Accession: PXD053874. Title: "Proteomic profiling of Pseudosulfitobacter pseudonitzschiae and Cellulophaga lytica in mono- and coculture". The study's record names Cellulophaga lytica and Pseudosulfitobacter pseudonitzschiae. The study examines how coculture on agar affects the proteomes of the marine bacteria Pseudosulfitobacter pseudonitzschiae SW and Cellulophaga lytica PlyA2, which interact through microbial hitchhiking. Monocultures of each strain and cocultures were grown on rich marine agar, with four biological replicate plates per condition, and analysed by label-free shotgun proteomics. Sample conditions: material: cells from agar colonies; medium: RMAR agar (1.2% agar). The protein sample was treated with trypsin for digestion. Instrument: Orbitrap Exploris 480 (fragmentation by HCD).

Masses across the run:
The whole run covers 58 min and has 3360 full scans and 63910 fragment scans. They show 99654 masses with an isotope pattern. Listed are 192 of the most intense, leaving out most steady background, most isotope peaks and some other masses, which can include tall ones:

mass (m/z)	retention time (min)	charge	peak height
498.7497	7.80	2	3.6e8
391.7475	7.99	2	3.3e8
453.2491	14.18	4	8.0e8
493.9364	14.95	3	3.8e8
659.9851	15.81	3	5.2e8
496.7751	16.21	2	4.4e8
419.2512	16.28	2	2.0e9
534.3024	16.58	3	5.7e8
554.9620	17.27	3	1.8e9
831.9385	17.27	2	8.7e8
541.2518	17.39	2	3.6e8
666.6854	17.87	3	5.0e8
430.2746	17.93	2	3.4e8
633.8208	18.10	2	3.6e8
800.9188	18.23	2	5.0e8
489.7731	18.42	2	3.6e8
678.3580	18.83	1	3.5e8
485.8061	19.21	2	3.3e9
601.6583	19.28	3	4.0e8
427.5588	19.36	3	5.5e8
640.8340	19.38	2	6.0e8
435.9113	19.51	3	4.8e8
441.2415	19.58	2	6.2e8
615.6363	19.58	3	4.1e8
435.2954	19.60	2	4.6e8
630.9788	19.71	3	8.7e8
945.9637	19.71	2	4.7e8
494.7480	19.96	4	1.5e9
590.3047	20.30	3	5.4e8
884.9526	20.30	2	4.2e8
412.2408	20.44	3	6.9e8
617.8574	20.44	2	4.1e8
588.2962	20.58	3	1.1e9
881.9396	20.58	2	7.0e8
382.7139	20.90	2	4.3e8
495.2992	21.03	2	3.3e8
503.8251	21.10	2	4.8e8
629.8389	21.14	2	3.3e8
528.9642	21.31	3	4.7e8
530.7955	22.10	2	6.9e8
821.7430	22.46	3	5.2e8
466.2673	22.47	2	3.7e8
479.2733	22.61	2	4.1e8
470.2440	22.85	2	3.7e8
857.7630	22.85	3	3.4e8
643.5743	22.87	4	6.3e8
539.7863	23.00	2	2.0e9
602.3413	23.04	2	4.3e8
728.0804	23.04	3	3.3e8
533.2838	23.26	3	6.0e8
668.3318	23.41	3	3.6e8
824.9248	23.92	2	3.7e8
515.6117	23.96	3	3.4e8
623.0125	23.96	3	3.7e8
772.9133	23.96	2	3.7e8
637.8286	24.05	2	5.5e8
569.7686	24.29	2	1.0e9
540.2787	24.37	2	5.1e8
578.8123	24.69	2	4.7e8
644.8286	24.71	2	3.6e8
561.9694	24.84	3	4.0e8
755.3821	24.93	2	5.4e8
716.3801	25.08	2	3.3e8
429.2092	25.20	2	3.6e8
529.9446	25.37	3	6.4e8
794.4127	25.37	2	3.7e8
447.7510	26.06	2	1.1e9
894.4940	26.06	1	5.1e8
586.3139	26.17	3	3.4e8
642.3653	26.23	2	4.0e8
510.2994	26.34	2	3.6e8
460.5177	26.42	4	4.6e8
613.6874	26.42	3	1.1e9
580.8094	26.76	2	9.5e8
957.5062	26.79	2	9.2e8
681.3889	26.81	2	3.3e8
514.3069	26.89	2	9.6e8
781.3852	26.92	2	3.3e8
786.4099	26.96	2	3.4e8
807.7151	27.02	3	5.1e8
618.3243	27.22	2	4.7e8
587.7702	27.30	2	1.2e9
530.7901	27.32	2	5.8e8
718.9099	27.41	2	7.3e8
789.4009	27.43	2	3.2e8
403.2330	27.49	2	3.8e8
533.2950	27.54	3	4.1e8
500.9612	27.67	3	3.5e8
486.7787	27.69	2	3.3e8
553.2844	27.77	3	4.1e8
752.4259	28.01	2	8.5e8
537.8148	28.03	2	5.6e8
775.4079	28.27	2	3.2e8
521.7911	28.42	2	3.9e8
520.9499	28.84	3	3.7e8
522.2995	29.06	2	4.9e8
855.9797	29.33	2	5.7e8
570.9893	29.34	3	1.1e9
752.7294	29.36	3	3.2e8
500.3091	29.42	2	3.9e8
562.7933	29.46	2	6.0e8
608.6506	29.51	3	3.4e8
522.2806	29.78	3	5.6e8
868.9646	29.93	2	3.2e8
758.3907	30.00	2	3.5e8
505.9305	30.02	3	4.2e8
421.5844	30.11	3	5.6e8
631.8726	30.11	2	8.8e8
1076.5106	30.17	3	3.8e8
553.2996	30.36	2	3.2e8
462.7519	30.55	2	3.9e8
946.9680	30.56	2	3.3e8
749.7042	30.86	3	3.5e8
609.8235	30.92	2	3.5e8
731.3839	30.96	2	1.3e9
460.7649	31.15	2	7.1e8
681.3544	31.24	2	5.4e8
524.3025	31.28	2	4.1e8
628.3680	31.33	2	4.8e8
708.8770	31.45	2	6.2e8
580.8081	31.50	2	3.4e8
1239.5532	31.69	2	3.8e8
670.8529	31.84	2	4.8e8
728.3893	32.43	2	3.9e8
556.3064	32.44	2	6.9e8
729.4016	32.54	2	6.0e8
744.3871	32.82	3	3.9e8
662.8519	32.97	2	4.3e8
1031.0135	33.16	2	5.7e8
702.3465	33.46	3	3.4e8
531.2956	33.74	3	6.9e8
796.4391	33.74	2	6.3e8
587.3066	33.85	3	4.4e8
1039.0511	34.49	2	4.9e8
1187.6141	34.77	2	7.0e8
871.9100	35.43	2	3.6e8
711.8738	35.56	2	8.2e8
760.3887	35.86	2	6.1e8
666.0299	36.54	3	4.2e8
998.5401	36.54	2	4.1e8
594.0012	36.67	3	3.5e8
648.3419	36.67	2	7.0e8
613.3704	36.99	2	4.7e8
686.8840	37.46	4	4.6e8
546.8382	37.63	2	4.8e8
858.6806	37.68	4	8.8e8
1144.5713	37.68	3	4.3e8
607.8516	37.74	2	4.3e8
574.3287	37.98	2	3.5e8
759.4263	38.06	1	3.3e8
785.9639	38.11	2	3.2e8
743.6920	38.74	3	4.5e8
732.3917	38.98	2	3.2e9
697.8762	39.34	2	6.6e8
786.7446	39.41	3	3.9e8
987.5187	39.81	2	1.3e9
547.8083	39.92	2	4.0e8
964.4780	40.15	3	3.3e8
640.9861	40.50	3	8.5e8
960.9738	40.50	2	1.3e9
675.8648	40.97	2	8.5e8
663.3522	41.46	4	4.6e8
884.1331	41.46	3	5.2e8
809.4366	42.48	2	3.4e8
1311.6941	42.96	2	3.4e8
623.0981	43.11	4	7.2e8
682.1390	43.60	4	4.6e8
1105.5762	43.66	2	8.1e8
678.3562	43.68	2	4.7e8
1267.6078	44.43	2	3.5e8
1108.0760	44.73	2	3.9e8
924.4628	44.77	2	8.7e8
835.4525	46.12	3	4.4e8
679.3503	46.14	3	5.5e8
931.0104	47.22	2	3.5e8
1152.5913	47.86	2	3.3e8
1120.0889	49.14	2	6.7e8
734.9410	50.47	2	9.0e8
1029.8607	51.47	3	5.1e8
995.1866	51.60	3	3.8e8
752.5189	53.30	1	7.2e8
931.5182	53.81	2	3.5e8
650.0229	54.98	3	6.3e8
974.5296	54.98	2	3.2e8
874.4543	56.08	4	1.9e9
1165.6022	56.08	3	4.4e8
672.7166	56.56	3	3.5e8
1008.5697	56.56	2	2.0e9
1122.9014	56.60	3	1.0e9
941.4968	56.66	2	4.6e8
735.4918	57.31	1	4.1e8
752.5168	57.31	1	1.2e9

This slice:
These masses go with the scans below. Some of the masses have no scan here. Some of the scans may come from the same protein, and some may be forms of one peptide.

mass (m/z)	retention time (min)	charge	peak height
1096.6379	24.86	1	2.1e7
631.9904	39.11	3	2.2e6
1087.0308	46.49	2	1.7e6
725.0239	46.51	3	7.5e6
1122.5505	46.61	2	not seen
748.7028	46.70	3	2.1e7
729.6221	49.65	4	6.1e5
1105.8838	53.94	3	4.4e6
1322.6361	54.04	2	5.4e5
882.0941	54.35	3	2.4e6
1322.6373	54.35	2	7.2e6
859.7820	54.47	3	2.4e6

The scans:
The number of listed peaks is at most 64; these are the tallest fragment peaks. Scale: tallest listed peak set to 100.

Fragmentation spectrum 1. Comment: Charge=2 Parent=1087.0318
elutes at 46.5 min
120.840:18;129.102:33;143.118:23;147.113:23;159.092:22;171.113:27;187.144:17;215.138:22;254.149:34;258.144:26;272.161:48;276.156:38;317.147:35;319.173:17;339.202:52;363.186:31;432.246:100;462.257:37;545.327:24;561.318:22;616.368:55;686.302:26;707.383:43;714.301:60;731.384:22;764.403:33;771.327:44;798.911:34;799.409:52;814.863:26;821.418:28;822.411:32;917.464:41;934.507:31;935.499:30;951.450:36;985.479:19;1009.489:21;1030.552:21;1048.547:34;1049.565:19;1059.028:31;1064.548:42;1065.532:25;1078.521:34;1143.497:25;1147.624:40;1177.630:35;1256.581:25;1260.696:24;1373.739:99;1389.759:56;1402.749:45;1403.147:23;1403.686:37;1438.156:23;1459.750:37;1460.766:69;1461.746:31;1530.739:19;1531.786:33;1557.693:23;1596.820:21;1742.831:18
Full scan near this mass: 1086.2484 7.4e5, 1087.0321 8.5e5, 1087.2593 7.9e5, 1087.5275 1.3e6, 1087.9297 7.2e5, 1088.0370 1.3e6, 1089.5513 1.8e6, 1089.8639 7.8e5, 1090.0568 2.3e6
Peaks accounted for: [(432.246, "y4"), (714.301, "b6"), (616.368, "y6"), (799.409, "y14^2+ isotope"), (1402.749, "y12"), (771.327, "b7"), (917.464, "y8"), (276.156, "y2"), (1459.750, "y13"), (798.911, "y14^2+"), (1078.521, "parent-17^2+"), (129.102, "y1-18"), (258.144, "y2-18"), (686.302, "a6"), (814.863, "b14^2+"), (1143.497, "b10"), (1256.581, "b11"), (545.327, "y5"), (1557.693, "b13"), (147.113, "y1"), (731.384, "y7"), (159.092, "W immonium"), (1596.820, "y14"), (1030.552, "y9")]
Assignment: GFGWEHGPFQIWDAIGVEK
Confidence: 0.99
Other contenders: n/a
Protein: 3-hydroxyacyl-CoA dehydrogenase NAD-binding protein (Celly_2545, F0RIL8)

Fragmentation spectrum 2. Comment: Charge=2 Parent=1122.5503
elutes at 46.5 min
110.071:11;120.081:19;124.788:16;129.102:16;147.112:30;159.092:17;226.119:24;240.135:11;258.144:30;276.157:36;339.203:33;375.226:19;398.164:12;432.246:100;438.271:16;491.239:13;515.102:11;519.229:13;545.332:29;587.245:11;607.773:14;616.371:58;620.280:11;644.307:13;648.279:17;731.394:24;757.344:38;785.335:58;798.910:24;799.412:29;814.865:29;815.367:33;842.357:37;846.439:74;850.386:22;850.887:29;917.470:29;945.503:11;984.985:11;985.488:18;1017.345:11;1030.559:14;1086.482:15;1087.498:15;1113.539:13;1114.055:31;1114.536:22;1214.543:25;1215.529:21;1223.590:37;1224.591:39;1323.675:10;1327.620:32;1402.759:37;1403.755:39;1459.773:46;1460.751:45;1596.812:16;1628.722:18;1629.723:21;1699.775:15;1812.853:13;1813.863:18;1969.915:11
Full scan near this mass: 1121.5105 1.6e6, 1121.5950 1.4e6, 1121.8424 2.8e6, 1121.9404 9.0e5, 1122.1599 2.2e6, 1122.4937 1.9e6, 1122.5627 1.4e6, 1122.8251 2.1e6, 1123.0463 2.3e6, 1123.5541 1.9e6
Compared with scan 1, the neutral mass is about 71.04 Da heavier. Shared peaks include scan 1's y6, y7, y8, y9, y12, y13, y14 and y14^2+. Moved by the same mass: scan 1's b6 to 785.335 (b7 here), b7 to 842.357 (b8 here), b10 to 1214.543 (b11 here), b11 to 1327.620 (b12 here), b13 to 1628.722 (b14 here).
Peaks accounted for: [(432.246, "y4"), (616.371, "y6"), (785.335, "b7"), (1459.773, "y13"), (1403.755, "y12 isotope"), (757.344, "b13^2+"), (842.357, "b8"), (1402.759, "y12"), (276.157, "y2"), (815.367, "b14^2+ isotope"), (1327.620, "b12"), (1114.055, "parent-17^2+"), (147.112, "y1"), (258.144, "y2-18"), (850.887, "b15^2+ isotope"), (799.412, "y14^2+ isotope"), (545.332, "y5"), (814.865, "b14^2+"), (917.470, "y8"), (1214.543, "b11"), (731.394, "y7"), (798.910, "y14^2+"), (850.386, "b15^2+"), (1629.723, "b14 isotope"), (375.226, "y3"), (120.081, "F immonium"), (1628.722, "b14"), (985.488, "b18^2+ isotope"), (1813.863, "b16 isotope"), (648.279, "b6"), (159.092, "W immonium"), (129.102, "y1-18"), (1596.812, "y14"), (1699.775, "b15"), (1086.482, "b10"), (1030.559, "y9"), (607.773, "b11^2+"), (1113.539, "parent-18^2+"), (1812.853, "b16"), (519.229, "b5"), (491.239, "a5"), (620.280, "a6"), (110.071, "H immonium"), (984.985, "b18^2+")]
Assignment: AGFGWEHGPFQIWDAIGVEK
Confidence: 0.99
Other contenders: n/a
Protein: 3-hydroxyacyl-CoA dehydrogenase NAD-binding protein (Celly_2545, F0RIL8)

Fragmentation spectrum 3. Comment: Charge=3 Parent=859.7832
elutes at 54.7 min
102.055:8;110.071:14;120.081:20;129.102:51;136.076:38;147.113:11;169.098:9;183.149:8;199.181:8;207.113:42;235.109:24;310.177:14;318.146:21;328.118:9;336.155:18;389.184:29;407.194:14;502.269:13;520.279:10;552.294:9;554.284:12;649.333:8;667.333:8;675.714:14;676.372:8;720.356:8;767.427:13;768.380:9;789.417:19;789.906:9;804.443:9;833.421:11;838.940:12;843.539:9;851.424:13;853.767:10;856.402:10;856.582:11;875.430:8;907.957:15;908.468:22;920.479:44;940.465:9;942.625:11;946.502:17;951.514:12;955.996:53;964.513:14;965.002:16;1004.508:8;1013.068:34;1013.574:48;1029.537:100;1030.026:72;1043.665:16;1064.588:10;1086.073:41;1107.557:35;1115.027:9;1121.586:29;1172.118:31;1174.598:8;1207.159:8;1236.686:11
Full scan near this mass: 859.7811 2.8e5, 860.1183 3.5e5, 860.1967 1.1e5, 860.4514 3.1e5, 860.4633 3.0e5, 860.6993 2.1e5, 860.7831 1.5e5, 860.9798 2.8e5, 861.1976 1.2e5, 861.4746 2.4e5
Peaks accounted for: [(1029.537, "y17^2+"), (955.996, "b17^2+"), (129.102, "y1-18"), (920.479, "y15^2+"), (207.113, "a2"), (1086.073, "y18^2+"), (136.076, "Y immonium"), (1107.557, "y9"), (1172.118, "y20^2+"), (1121.586, "y19^2+"), (389.184, "b4-18"), (235.109, "b2"), (318.146, "b3-18"), (120.081, "F immonium"), (789.417, "y13^2+"), (336.155, "b3"), (310.177, "y2"), (407.194, "b4"), (502.269, "b5-18"), (554.284, "y9^2+"), (838.940, "y14^2+"), (147.113, "y1"), (520.279, "b5"), (853.767, "parent-18^3+"), (768.380, "y6"), (1004.508, "b18-18^2+"), (649.333, "b6-18"), (102.055, "E immonium")]
Assignment: SFTALFAYVSNRIPEITDELYK
Confidence: 0.99
Other contenders: n/a
Protein: 3-hydroxyacyl-CoA dehydrogenase NAD-binding protein (Celly_2545, F0RIL8)

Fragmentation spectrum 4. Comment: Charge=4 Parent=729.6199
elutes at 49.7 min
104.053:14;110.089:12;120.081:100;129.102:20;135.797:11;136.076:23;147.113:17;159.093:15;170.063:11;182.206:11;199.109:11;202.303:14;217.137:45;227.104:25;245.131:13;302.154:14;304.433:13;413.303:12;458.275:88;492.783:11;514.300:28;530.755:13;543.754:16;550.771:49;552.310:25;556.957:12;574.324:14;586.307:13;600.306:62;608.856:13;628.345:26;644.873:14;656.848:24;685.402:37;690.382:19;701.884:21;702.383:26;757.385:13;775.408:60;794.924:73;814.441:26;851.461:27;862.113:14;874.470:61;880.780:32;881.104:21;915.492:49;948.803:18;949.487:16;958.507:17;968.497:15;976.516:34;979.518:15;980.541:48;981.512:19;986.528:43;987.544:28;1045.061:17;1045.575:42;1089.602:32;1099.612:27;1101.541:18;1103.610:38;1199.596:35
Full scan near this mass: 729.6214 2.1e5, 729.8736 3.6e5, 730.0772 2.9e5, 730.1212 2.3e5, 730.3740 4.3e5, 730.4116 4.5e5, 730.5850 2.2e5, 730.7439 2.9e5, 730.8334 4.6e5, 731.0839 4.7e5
Peaks accounted for: [(120.081, "F immonium"), (794.924, "y14^2+"), (915.492, "y16^2+"), (1103.610, "y10"), (880.780, "y23^3+"), (851.461, "y15^2+"), (702.383, "y13^2+ isotope"), (552.310, "y10^2+"), (701.884, "y13^2+"), (129.102, "y1-18"), (690.382, "y6"), (948.803, "y25^3+"), (147.113, "y1"), (159.093, "W immonium"), (104.053, "M immonium"), (608.856, "y11^2+")]
Assignment: AGFGWEHGPFQIWDAIGVEKGIELMK
Confidence: 0.90
Other contenders: n/a
Protein: 3-hydroxyacyl-CoA dehydrogenase NAD-binding protein (Celly_2545, F0RIL8)
Probably mixed in: MLGLTSPYILIATENIPSVR (3+, m/z 730.08): b2 245.131, b3 302.154, y4 458.275, y6 685.402, y7 814.441, b9 976.516, y9 986.528, b10 1089.602, y10 1099.612

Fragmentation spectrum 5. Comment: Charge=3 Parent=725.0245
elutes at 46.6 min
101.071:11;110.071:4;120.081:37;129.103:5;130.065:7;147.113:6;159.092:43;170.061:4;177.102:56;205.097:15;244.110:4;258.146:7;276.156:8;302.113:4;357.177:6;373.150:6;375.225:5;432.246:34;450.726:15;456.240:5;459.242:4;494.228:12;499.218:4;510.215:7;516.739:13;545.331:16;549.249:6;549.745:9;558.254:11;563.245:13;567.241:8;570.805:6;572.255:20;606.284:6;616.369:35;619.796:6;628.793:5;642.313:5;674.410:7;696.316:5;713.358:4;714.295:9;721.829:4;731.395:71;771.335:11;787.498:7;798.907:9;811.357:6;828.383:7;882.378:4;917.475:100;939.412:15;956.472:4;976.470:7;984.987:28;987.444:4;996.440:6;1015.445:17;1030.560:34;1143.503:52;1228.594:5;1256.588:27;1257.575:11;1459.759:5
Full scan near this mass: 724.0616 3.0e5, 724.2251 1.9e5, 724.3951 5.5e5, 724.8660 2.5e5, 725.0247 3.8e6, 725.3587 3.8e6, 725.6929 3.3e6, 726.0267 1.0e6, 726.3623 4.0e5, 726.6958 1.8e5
The same neutral mass as scan 1, at another charge and at about the same time. Shared peaks include scan 1's y4, y5, y6, y7, y8, y9, y13 and y14^2+.
Peaks accounted for: [(917.475, "y8"), (731.395, "y7"), (177.102, "a2"), (1143.503, "b10"), (159.092, "W immonium"), (120.081, "F immonium"), (616.369, "y6"), (432.246, "y4"), (1030.560, "y9"), (984.987, "y17^2+"), (1256.588, "b11"), (572.255, "b10^2+"), (1015.445, "b9"), (545.331, "y5"), (205.097, "b2"), (450.726, "y8-17^2+"), (563.245, "b10-18^2+"), (101.071, "Q immonium"), (714.295, "b6"), (798.907, "y14^2+"), (276.156, "y2"), (258.146, "y2-18"), (976.470, "y17-17^2+"), (147.113, "y1"), (357.177, "internal DAIG"), (373.150, "internal GWE"), (619.796, "b11-18^2+"), (570.805, "y10-18^2+"), (129.103, "y1-18"), (628.793, "b11^2+"), (1459.759, "y13"), (1228.594, "a11"), (375.225, "y3"), (499.218, "b9-18^2+"), (110.071, "H immonium"), (956.472, "y16^2+"), (302.113, "internal WD"), (244.110, "b3-18"), (459.242, "y8^2+"), (987.444, "a9")]
Assignment: GFGWEHGPFQIWDAIGVEK
Confidence: 0.99
Other contenders: n/a
Protein: 3-hydroxyacyl-CoA dehydrogenase NAD-binding protein (Celly_2545, F0RIL8)

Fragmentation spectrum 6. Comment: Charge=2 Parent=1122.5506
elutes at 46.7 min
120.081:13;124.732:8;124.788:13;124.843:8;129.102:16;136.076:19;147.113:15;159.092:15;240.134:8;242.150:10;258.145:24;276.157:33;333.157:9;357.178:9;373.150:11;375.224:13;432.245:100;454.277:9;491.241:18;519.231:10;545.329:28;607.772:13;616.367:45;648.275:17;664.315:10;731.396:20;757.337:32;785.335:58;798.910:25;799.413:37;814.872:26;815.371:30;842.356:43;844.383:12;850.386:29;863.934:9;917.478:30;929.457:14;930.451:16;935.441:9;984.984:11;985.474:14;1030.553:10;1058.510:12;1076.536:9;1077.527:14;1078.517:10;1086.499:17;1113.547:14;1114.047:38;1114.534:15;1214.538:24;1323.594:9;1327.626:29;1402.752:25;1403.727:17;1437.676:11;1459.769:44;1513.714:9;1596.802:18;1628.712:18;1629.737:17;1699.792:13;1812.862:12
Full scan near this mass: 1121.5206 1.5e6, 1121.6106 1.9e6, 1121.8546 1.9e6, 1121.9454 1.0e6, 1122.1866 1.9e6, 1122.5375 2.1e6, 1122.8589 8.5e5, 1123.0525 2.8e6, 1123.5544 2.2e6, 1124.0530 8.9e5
Same precursor as scan 2 and at about the same time. Shared peaks include scan 2's y6, y7, y8, y9, y12, y13, y14 and y14^2+.
Peaks accounted for: [(432.245, "y4"), (785.335, "b7"), (616.367, "y6"), (1459.769, "y13"), (842.356, "b8"), (1114.047, "parent-17^2+"), (799.413, "y14^2+ isotope"), (276.157, "y2"), (757.337, "a7"), (815.371, "b14^2+ isotope"), (917.478, "y8"), (850.386, "b15^2+"), (1327.626, "b12"), (545.329, "y5"), (814.872, "b14^2+"), (798.910, "y14^2+"), (1402.752, "y12"), (258.145, "y2-18"), (1214.538, "b11"), (731.396, "y7"), (1628.712, "b14"), (491.241, "a5"), (1596.802, "y14"), (648.275, "b6"), (1086.499, "b10"), (129.102, "y1-18"), (159.092, "W immonium"), (147.113, "y1"), (1113.547, "parent-18^2+"), (120.081, "F immonium"), (375.224, "y3"), (607.772, "b11^2+"), (1699.792, "b15"), (1058.510, "y18^2+"), (1812.862, "b16"), (373.150, "internal GWE"), (984.984, "b18^2+"), (664.315, "b12^2+"), (519.231, "b5"), (1030.553, "y9"), (1078.517, "y19-17^2+"), (242.150, "internal QI"), (1513.714, "b13"), (935.441, "b17^2+"), (357.178, "internal DAIG"), (333.157, "b4")]
Assignment: AGFGWEHGPFQIWDAIGVEK
Confidence: 0.99
Other contenders: n/a
Protein: 3-hydroxyacyl-CoA dehydrogenase NAD-binding protein (Celly_2545, F0RIL8)

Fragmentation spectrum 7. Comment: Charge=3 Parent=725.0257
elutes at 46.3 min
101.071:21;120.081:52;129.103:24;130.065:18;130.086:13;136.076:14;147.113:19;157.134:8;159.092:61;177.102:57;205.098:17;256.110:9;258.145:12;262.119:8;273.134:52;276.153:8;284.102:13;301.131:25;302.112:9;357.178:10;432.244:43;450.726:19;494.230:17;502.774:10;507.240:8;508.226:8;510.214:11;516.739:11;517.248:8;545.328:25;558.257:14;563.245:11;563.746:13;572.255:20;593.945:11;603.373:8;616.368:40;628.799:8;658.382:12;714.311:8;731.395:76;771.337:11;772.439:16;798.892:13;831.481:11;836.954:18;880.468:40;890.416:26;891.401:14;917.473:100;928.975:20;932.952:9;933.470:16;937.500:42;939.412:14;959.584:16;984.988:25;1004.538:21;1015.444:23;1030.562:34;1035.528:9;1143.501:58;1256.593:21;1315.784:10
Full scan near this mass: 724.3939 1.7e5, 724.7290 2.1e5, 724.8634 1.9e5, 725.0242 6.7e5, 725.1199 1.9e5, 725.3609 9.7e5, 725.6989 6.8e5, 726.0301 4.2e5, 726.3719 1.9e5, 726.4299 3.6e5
The same precursor as scan 5 and at about the same time. Recurring here: scan 5's y2, y4, y5, y6, y7, y8, y9 and y17^2+.
Peaks accounted for: [(917.473, "y8"), (731.395, "y7"), (159.092, "W immonium"), (1143.501, "b10"), (177.102, "a2"), (120.081, "F immonium"), (432.244, "y4"), (616.368, "y6"), (1030.562, "y9"), (545.328, "y5"), (984.988, "y17^2+"), (129.103, "y1-18"), (1015.444, "b9"), (1256.593, "b11"), (101.071, "Q immonium"), (572.255, "b10^2+"), (450.726, "y8-17^2+"), (147.113, "y1"), (205.098, "b2"), (891.401, "b16-17^2+"), (563.746, "b10-17^2+"), (130.086, "y1-17"), (258.145, "y2-18"), (563.245, "b10-18^2+"), (510.214, "internal GWEH"), (357.178, "internal DAIG"), (302.112, "internal WD"), (628.799, "b11^2+"), (508.226, "b9^2+"), (276.153, "y2"), (262.119, "b3")]
Assignment: GFGWEHGPFQIWDAIGVEK
Confidence: 0.99
Other contenders: n/a
Protein: 3-hydroxyacyl-CoA dehydrogenase NAD-binding protein (Celly_2545, F0RIL8)

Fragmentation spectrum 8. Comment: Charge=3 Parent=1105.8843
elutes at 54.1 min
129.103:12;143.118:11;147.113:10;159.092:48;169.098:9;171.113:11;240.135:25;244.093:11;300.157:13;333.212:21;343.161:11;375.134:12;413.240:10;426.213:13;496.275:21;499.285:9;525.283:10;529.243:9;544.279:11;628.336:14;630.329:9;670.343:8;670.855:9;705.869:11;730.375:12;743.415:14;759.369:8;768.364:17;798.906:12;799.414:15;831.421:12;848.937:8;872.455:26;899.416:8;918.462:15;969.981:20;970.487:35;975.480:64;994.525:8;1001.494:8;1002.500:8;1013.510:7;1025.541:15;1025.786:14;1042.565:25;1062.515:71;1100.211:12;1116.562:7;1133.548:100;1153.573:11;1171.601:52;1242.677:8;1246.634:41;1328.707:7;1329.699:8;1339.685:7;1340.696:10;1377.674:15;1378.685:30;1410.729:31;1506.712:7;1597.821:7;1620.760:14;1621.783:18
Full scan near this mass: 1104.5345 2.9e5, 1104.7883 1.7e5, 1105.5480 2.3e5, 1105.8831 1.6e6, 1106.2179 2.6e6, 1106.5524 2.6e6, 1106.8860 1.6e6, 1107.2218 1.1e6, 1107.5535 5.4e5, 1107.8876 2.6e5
Peaks accounted for: [(1133.548, "y11"), (1062.515, "y10"), (975.480, "y9"), (1171.601, "b11"), (159.092, "W immonium"), (1246.634, "y12"), (970.487, "b18^2+ isotope"), (1410.729, "b14"), (872.455, "b8"), (240.135, "internal PAA"), (1042.565, "b10"), (333.212, "y3"), (496.275, "y4"), (969.981, "b18^2+"), (1025.541, "b10-17"), (918.462, "y8"), (799.414, "b15^2+ isotope"), (1377.674, "y13"), (743.415, "b7"), (1620.760, "y15"), (426.213, "internal PAAW"), (300.157, "b3"), (129.103, "y1-18"), (798.906, "b15^2+"), (375.134, "internal NEM"), (1100.211, "parent-17^3+"), (831.421, "y7"), (730.375, "y6"), (244.093, "internal NE"), (1153.573, "b11-18"), (705.869, "b14^2+"), (544.279, "b5"), (143.118, "a2"), (171.113, "b2"), (343.161, "internal VNE"), (1340.696, "b13 isotope"), (413.240, "b4"), (525.283, "internal PAAWV"), (147.113, "y1"), (169.098, "internal PA"), (529.243, "internal WVNE"), (670.343, "b13^2+"), (1339.685, "b13"), (1506.712, "y14")]
Assignment: GIELMKAEGLEPAAWVNEMIASGSTSFYSVK
Confidence: 0.99
Other contenders: n/a
Protein: 3-hydroxyacyl-CoA dehydrogenase NAD-binding protein (Celly_2545, F0RIL8)

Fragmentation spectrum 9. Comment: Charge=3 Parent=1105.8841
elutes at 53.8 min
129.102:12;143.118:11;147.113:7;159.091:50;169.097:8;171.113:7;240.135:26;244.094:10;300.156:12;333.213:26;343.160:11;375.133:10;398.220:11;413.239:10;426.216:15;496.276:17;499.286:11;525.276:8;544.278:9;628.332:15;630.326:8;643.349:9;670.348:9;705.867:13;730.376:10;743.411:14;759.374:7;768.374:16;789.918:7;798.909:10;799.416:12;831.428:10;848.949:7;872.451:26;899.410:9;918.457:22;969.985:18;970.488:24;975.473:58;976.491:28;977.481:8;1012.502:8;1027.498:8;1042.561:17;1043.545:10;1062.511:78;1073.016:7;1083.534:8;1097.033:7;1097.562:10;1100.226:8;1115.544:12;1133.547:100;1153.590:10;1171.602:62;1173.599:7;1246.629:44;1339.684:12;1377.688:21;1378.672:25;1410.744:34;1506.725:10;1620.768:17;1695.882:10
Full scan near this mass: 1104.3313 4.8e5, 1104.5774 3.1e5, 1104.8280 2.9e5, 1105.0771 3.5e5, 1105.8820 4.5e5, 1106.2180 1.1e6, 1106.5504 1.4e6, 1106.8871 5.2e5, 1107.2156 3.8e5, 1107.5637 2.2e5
The same precursor as scan 8 and at about the same time. The peaks in common include scan 8's y8, y9, y10, y11, y12, y13, y14 and y15.
Peaks accounted for: [(1133.547, "y11"), (1062.511, "y10"), (1171.602, "b11"), (975.473, "y9"), (159.091, "W immonium"), (1246.629, "y12"), (1410.744, "b14"), (872.451, "b8"), (240.135, "internal PAA"), (333.213, "y3"), (970.488, "b18^2+ isotope"), (918.457, "y8"), (1377.688, "y13"), (969.985, "b18^2+"), (496.276, "y4"), (1620.768, "y15"), (1042.561, "b10"), (426.216, "internal PAAW"), (743.411, "b7"), (705.867, "b14^2+"), (129.102, "y1-18"), (1339.684, "b13"), (300.156, "b3"), (799.416, "b15^2+ isotope"), (1115.544, "y11-18"), (343.160, "internal VNE"), (143.118, "a2"), (730.376, "y6"), (1695.882, "b16"), (244.094, "internal NE"), (1153.590, "b11-18"), (798.909, "b15^2+"), (1506.725, "y14"), (831.428, "y7"), (413.239, "b4"), (375.133, "internal NEM"), (643.349, "y5"), (544.278, "b5"), (670.348, "b13^2+"), (169.097, "internal PA"), (1083.534, "b20-17^2+"), (147.113, "y1"), (1073.016, "y20^2+"), (171.113, "b2")]
Assignment: GIELMKAEGLEPAAWVNEMIASGSTSFYSVK
Confidence: 0.99
Other contenders: n/a
Protein: 3-hydroxyacyl-CoA dehydrogenase NAD-binding protein (Celly_2545, F0RIL8)

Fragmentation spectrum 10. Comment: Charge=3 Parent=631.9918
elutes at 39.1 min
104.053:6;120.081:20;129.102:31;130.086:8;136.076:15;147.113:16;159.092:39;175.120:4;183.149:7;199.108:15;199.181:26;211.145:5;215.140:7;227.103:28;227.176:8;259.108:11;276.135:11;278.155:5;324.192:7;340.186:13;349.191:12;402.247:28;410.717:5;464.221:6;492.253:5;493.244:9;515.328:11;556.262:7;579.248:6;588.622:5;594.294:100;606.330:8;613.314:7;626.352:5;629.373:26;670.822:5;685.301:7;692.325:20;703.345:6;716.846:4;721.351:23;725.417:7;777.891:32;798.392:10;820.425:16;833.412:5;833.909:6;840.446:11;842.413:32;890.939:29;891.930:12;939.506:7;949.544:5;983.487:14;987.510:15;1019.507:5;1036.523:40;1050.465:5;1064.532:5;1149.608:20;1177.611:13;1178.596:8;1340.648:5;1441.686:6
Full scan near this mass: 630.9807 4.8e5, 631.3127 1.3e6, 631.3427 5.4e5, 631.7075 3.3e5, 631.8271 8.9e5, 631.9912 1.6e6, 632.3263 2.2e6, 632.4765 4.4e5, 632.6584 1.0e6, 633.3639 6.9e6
Peaks accounted for: [(594.294, "y15^3+"), (842.413, "y14^2+"), (777.891, "y13^2+"), (129.102, "y1-18"), (890.939, "y15^2+"), (721.351, "y12^2+"), (692.325, "y6"), (147.113, "y1"), (820.425, "y7"), (136.076, "Y immonium"), (983.487, "y8"), (340.186, "b3"), (349.191, "y3"), (798.392, "b7"), (130.086, "y1-17"), (685.301, "internal PEITDE"), (183.149, "a2"), (613.314, "y10^2+"), (556.262, "internal PEITD"), (833.909, "y14-17^2+"), (464.221, "y4"), (1441.686, "y12"), (104.053, "M immonium"), (579.248, "y5"), (211.145, "b2"), (278.155, "y2"), (833.412, "y14-18^2+"), (670.822, "y11^2+"), (1340.648, "y11"), (492.253, "y8^2+"), (410.717, "y7^2+")]
Assignment: IPEITDELYKIDDAMK
Confidence: 0.99
Other contenders: n/a
Protein: 3-hydroxyacyl-CoA dehydrogenase NAD-binding protein (Celly_2545, F0RIL8)

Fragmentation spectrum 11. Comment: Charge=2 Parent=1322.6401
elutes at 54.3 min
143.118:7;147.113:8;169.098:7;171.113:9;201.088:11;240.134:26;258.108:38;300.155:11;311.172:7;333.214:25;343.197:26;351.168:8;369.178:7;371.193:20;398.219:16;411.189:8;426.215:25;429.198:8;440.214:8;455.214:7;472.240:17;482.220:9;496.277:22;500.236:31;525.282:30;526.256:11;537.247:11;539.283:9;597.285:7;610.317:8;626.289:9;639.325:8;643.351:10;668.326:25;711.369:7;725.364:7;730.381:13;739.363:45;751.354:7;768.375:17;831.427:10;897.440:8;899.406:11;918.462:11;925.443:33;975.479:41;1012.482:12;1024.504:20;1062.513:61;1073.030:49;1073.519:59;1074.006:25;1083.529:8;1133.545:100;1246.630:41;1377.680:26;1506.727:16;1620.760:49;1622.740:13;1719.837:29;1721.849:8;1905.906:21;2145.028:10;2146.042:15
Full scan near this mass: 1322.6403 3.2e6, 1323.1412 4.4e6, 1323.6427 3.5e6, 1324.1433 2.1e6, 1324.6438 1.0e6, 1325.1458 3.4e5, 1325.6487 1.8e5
Against scan 9, this peptide measures about 671.36 Da lighter. Shared peaks include scan 9's y9, y10, y11, y12, y13, y14, y15 and y20^2+. Shifted by that mass: scan 9's b8 to 201.088 (b2 here), b10 to 371.193 (b4 here), b11 to 500.236 (b5 here), b13 to 668.326 (b7 here), b14 to 739.363 (b8 here).
Peaks accounted for: [(1133.545, "y11"), (1062.513, "y10"), (1620.760, "y15"), (1073.030, "y20^2+"), (739.363, "b8"), (1246.630, "y12"), (975.479, "y9"), (258.108, "b3"), (925.443, "b9"), (500.236, "b5"), (525.282, "internal PAAWV"), (1719.837, "y16"), (1377.680, "y13"), (343.197, "a4"), (240.134, "internal PAA"), (333.214, "y3"), (426.215, "internal PAAW"), (668.326, "b7"), (496.277, "y4"), (1905.906, "y17"), (1024.504, "b10"), (371.193, "b4"), (472.240, "a5"), (1506.727, "y14"), (2146.042, "y20 isotope"), (730.381, "y6"), (918.462, "y8"), (300.155, "internal EGL"), (201.088, "b2"), (831.427, "y7"), (2145.028, "y20"), (643.351, "y5"), (482.220, "b5-18"), (171.113, "internal GL"), (429.198, "internal EGLE"), (147.113, "y1"), (639.325, "internal PAAWVN"), (169.098, "internal PA"), (597.285, "b6"), (711.369, "a8"), (369.178, "internal EPAA"), (143.118, "internal GL-28")]
Assignment: AEGLEPAAWVNEMIASGSTSFYSVK
Confidence: 0.99
Other contenders: n/a
Protein: 3-hydroxyacyl-CoA dehydrogenase NAD-binding protein (Celly_2545, F0RIL8)

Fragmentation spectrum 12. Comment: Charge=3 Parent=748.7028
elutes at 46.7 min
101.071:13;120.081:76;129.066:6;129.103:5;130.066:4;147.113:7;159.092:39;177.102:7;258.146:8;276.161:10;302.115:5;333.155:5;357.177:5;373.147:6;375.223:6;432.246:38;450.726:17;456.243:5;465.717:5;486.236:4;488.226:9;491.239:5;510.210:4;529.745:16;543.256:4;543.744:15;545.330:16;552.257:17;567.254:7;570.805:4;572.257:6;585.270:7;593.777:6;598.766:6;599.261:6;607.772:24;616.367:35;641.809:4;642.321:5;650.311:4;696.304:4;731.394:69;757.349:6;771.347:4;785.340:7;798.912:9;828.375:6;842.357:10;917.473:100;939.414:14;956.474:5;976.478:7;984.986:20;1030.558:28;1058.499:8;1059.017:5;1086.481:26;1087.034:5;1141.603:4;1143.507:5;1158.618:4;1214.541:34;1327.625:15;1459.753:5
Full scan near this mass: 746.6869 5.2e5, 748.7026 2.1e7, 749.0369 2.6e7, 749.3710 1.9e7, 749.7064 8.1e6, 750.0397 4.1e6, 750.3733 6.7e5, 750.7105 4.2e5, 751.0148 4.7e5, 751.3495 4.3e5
The same neutral mass as scan 6, in a different charge state and at about the same time. The peaks in common include that scan's y4, y5, y6, y7, y8, y9, y13 and y14^2+.
Peaks accounted for: [(917.473, "y8"), (120.081, "F immonium"), (731.394, "y7"), (159.092, "W immonium"), (432.246, "y4"), (616.367, "y6"), (1214.541, "b11"), (1030.558, "y9"), (1086.481, "b10"), (607.772, "b11^2+"), (450.726, "y8-17^2+"), (545.330, "y5"), (543.744, "b10^2+"), (1327.625, "b12"), (939.414, "b9"), (101.071, "a2"), (842.357, "b8"), (798.912, "y14^2+"), (258.146, "y2-18"), (785.340, "b7"), (147.113, "y1"), (599.261, "b11-17^2+"), (598.766, "b11-18^2+"), (375.223, "y3"), (129.066, "b2"), (757.349, "b13^2+"), (1459.753, "y13"), (129.103, "y1-18"), (956.474, "y16^2+"), (357.177, "internal DAIG"), (302.115, "internal WD"), (333.155, "b4"), (1087.034, "y19^2+"), (543.256, "internal QIWD"), (510.210, "internal GWEH"), (1158.618, "y10"), (486.236, "internal IWDA"), (570.805, "y10-18^2+"), (130.066, "y2-17^2+")]
Assignment: AGFGWEHGPFQIWDAIGVEK
Confidence: 0.99
Other contenders: n/a
Protein: 3-hydroxyacyl-CoA dehydrogenase NAD-binding protein (Celly_2545, F0RIL8)

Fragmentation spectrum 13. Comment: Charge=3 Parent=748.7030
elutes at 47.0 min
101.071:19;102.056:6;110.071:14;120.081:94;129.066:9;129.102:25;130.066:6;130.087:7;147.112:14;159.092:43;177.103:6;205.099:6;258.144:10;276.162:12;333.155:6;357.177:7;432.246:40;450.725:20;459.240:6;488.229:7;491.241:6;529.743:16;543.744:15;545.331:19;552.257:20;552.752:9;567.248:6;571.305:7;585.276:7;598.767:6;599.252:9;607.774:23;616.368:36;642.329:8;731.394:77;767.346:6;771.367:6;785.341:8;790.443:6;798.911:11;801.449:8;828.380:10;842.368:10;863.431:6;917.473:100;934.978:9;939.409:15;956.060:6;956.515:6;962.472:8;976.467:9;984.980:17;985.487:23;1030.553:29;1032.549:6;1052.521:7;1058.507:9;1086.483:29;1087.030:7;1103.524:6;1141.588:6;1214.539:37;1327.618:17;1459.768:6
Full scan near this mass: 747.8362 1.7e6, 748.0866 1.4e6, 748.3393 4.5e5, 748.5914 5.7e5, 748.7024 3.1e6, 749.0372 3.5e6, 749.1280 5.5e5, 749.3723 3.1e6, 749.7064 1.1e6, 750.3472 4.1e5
The same neutral mass as scan 6, at another charge and at about the same time. Recurring here: scan 6's y5, y6, y7, y8, y9, y13, y14^2+ and y18^2+.
Peaks accounted for: [(917.473, "y8"), (120.081, "F immonium"), (731.394, "y7"), (159.092, "W immonium"), (432.246, "y4"), (1214.539, "b11"), (616.368, "y6"), (1086.483, "b10"), (1030.553, "y9"), (129.102, "y1-18"), (607.774, "b11^2+"), (985.487, "b18^2+ isotope"), (450.725, "y8-17^2+"), (545.331, "y5"), (101.071, "a2"), (984.980, "b18^2+"), (1327.618, "b12"), (939.409, "b9"), (543.744, "b10^2+"), (147.112, "y1"), (110.071, "H immonium"), (798.911, "y14^2+"), (842.368, "b8"), (258.144, "y2-18"), (976.467, "b18-17^2+"), (1058.507, "y18^2+"), (129.066, "b2"), (599.252, "b11-17^2+"), (785.341, "b7"), (357.177, "internal DAIG"), (130.087, "y1-17"), (571.305, "y10-17^2+"), (1087.030, "y19^2+"), (863.431, "y15^2+"), (1459.768, "y13"), (102.056, "E immonium"), (1141.588, "y10-17"), (598.767, "b11-18^2+"), (130.066, "y2-17^2+"), (333.155, "b4"), (459.240, "y8^2+"), (205.099, "internal GF"), (177.103, "internal GF-28")]
Assignment: AGFGWEHGPFQIWDAIGVEK
Confidence: 0.99
Other contenders: n/a
Protein: 3-hydroxyacyl-CoA dehydrogenase NAD-binding protein (Celly_2545, F0RIL8)

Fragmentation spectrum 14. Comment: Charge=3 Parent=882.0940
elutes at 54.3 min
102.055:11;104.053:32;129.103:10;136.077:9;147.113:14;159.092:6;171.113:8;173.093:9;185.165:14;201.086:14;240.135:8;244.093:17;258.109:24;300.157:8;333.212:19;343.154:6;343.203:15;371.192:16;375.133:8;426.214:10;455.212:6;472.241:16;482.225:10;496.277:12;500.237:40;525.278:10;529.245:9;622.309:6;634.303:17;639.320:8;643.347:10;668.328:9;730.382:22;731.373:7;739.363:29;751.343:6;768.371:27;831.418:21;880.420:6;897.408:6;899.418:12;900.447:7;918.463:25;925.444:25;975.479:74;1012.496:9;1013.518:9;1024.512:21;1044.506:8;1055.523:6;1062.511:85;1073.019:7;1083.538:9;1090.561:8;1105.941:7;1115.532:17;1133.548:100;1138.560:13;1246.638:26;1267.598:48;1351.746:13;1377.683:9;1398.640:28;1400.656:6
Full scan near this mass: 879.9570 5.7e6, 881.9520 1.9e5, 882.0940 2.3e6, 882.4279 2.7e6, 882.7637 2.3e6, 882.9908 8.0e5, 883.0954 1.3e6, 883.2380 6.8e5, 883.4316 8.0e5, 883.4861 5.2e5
The same neutral mass as scan 11, in a different charge state and at about the same time. Shared peaks include scan 11's y7, y8, y9, y10, y11, y12, y13 and y20^2+.
Peaks accounted for: [(1133.548, "y11"), (1062.511, "y10"), (975.479, "y9"), (1267.598, "b12"), (500.237, "b5"), (104.053, "M immonium"), (739.363, "b8"), (1398.640, "b13"), (1246.638, "y12"), (918.463, "y8"), (925.444, "b9"), (258.109, "b3"), (730.382, "y6"), (1024.512, "b10"), (831.418, "y7"), (333.212, "y3"), (244.093, "internal NE"), (1115.532, "y11-18"), (371.192, "b4"), (472.241, "a5"), (201.086, "b2"), (147.113, "y1"), (1138.560, "b11"), (496.277, "y4"), (102.055, "E immonium"), (643.347, "y5"), (482.225, "b5-18"), (426.214, "internal PAAW"), (129.103, "y1-18"), (136.077, "Y immonium"), (529.245, "internal WVNE"), (1377.683, "y13"), (668.328, "b7"), (173.093, "a2"), (300.157, "internal EGL"), (240.135, "internal PAA"), (375.133, "internal NEM"), (1044.506, "y10-18"), (171.113, "internal GL"), (1073.019, "y20^2+"), (900.447, "y8-18"), (159.092, "W immonium")]
Assignment: AEGLEPAAWVNEMIASGSTSFYSVK
Confidence: 0.99
Other contenders: n/a
Protein: 3-hydroxyacyl-CoA dehydrogenase NAD-binding protein (Celly_2545, F0RIL8)

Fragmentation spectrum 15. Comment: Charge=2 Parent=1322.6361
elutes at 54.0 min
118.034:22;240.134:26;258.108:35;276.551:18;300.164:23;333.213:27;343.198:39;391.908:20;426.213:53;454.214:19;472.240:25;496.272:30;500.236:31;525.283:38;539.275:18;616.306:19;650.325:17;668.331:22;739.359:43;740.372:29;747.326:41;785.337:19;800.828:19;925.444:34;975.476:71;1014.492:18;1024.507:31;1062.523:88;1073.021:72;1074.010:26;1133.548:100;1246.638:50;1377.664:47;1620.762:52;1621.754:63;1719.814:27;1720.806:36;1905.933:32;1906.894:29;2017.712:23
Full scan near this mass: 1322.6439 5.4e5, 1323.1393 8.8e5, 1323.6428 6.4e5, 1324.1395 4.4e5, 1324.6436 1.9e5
Same neutral mass as scan 14, at another charge and at about the same time. Recurring here: scan 14's y3, y4, y9, y10, y11, y12, y13 and y20^2+.
Peaks accounted for: [(1133.548, "y11"), (1062.523, "y10"), (1073.021, "y20^2+"), (975.476, "y9"), (1621.754, "y15 isotope"), (426.213, "internal PAAW"), (1620.762, "y15"), (1246.638, "y12"), (1377.664, "y13"), (739.359, "b8"), (525.283, "internal PAAWV"), (1720.806, "y16 isotope"), (258.108, "b3"), (925.444, "b9"), (1905.933, "y17"), (1024.507, "b10"), (500.236, "b5"), (496.272, "y4"), (333.213, "y3"), (1719.814, "y16"), (240.134, "internal PAA"), (472.240, "a5"), (668.331, "b7"), (650.325, "b7-18")]
Assignment: AEGLEPAAWVNEMIASGSTSFYSVK
Confidence: 0.99
Other contenders: n/a
Protein: 3-hydroxyacyl-CoA dehydrogenase NAD-binding protein (Celly_2545, F0RIL8)

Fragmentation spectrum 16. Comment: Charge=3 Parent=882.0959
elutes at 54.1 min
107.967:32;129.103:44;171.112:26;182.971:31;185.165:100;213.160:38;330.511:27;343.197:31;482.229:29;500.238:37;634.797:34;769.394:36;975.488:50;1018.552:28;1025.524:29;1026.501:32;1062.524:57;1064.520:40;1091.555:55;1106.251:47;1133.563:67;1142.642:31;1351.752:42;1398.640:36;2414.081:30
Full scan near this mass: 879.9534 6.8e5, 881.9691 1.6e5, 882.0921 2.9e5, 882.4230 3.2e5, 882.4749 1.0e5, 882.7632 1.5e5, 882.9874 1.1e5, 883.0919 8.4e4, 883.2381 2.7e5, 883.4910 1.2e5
The same neutral mass as scan 11, at another charge and at about the same time. The peaks in common include that scan's b5, y9, y10 and y11.
Peaks accounted for: [(1133.563, "y11"), (1062.524, "y10"), (975.488, "y9"), (129.103, "y1-18"), (1064.520, "y20-17^2+"), (500.238, "b5"), (1398.640, "b13"), (482.229, "b5-18")]
Assignment: AEGLEPAAWVNEMIASGSTSFYSVK
Confidence: 0.60
Other contenders: n/a
Protein: 3-hydroxyacyl-CoA dehydrogenase NAD-binding protein (Celly_2545, F0RIL8), if the peptide is right

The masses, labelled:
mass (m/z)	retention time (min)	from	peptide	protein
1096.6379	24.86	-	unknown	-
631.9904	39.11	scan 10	IPEITDELYKIDDAMK	3-hydroxyacyl-CoA dehydrogenase NAD-binding protein (F0RIL8)
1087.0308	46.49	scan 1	GFGWEHGPFQIWDAIGVEK	3-hydroxyacyl-CoA dehydrogenase NAD-binding protein (F0RIL8)
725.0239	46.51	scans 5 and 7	GFGWEHGPFQIWDAIGVEK	3-hydroxyacyl-CoA dehydrogenase NAD-binding protein (F0RIL8)
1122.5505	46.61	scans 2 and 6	AGFGWEHGPFQIWDAIGVEK	3-hydroxyacyl-CoA dehydrogenase NAD-binding protein (F0RIL8)
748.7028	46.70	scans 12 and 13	AGFGWEHGPFQIWDAIGVEK	3-hydroxyacyl-CoA dehydrogenase NAD-binding protein (F0RIL8)
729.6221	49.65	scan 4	AGFGWEHGPFQIWDAIGVEKGIELMK	3-hydroxyacyl-CoA dehydrogenase NAD-binding protein (F0RIL8)
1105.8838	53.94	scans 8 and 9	GIELMKAEGLEPAAWVNEMIASGSTSFYSVK	3-hydroxyacyl-CoA dehydrogenase NAD-binding protein (F0RIL8)
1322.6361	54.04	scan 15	AEGLEPAAWVNEMIASGSTSFYSVK	3-hydroxyacyl-CoA dehydrogenase NAD-binding protein (F0RIL8)
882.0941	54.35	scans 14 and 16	AEGLEPAAWVNEMIASGSTSFYSVK	3-hydroxyacyl-CoA dehydrogenase NAD-binding protein (F0RIL8)
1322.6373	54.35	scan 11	AEGLEPAAWVNEMIASGSTSFYSVK	3-hydroxyacyl-CoA dehydrogenase NAD-binding protein (F0RIL8)
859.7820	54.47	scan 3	SFTALFAYVSNRIPEITDELYK	3-hydroxyacyl-CoA dehydrogenase NAD-binding protein (F0RIL8)

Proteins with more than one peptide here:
- Scans 1, 2, 3, 4, 5, 6, 7, 8, 9, 10, 11, 12, 13, 14 and 15: 7 peptides of 3-hydroxyacyl-CoA dehydrogenase NAD-binding protein (Celly_2545, F0RIL8). These scans cover residues 369-447 of its 801 residues. Scan 16 may belong here too.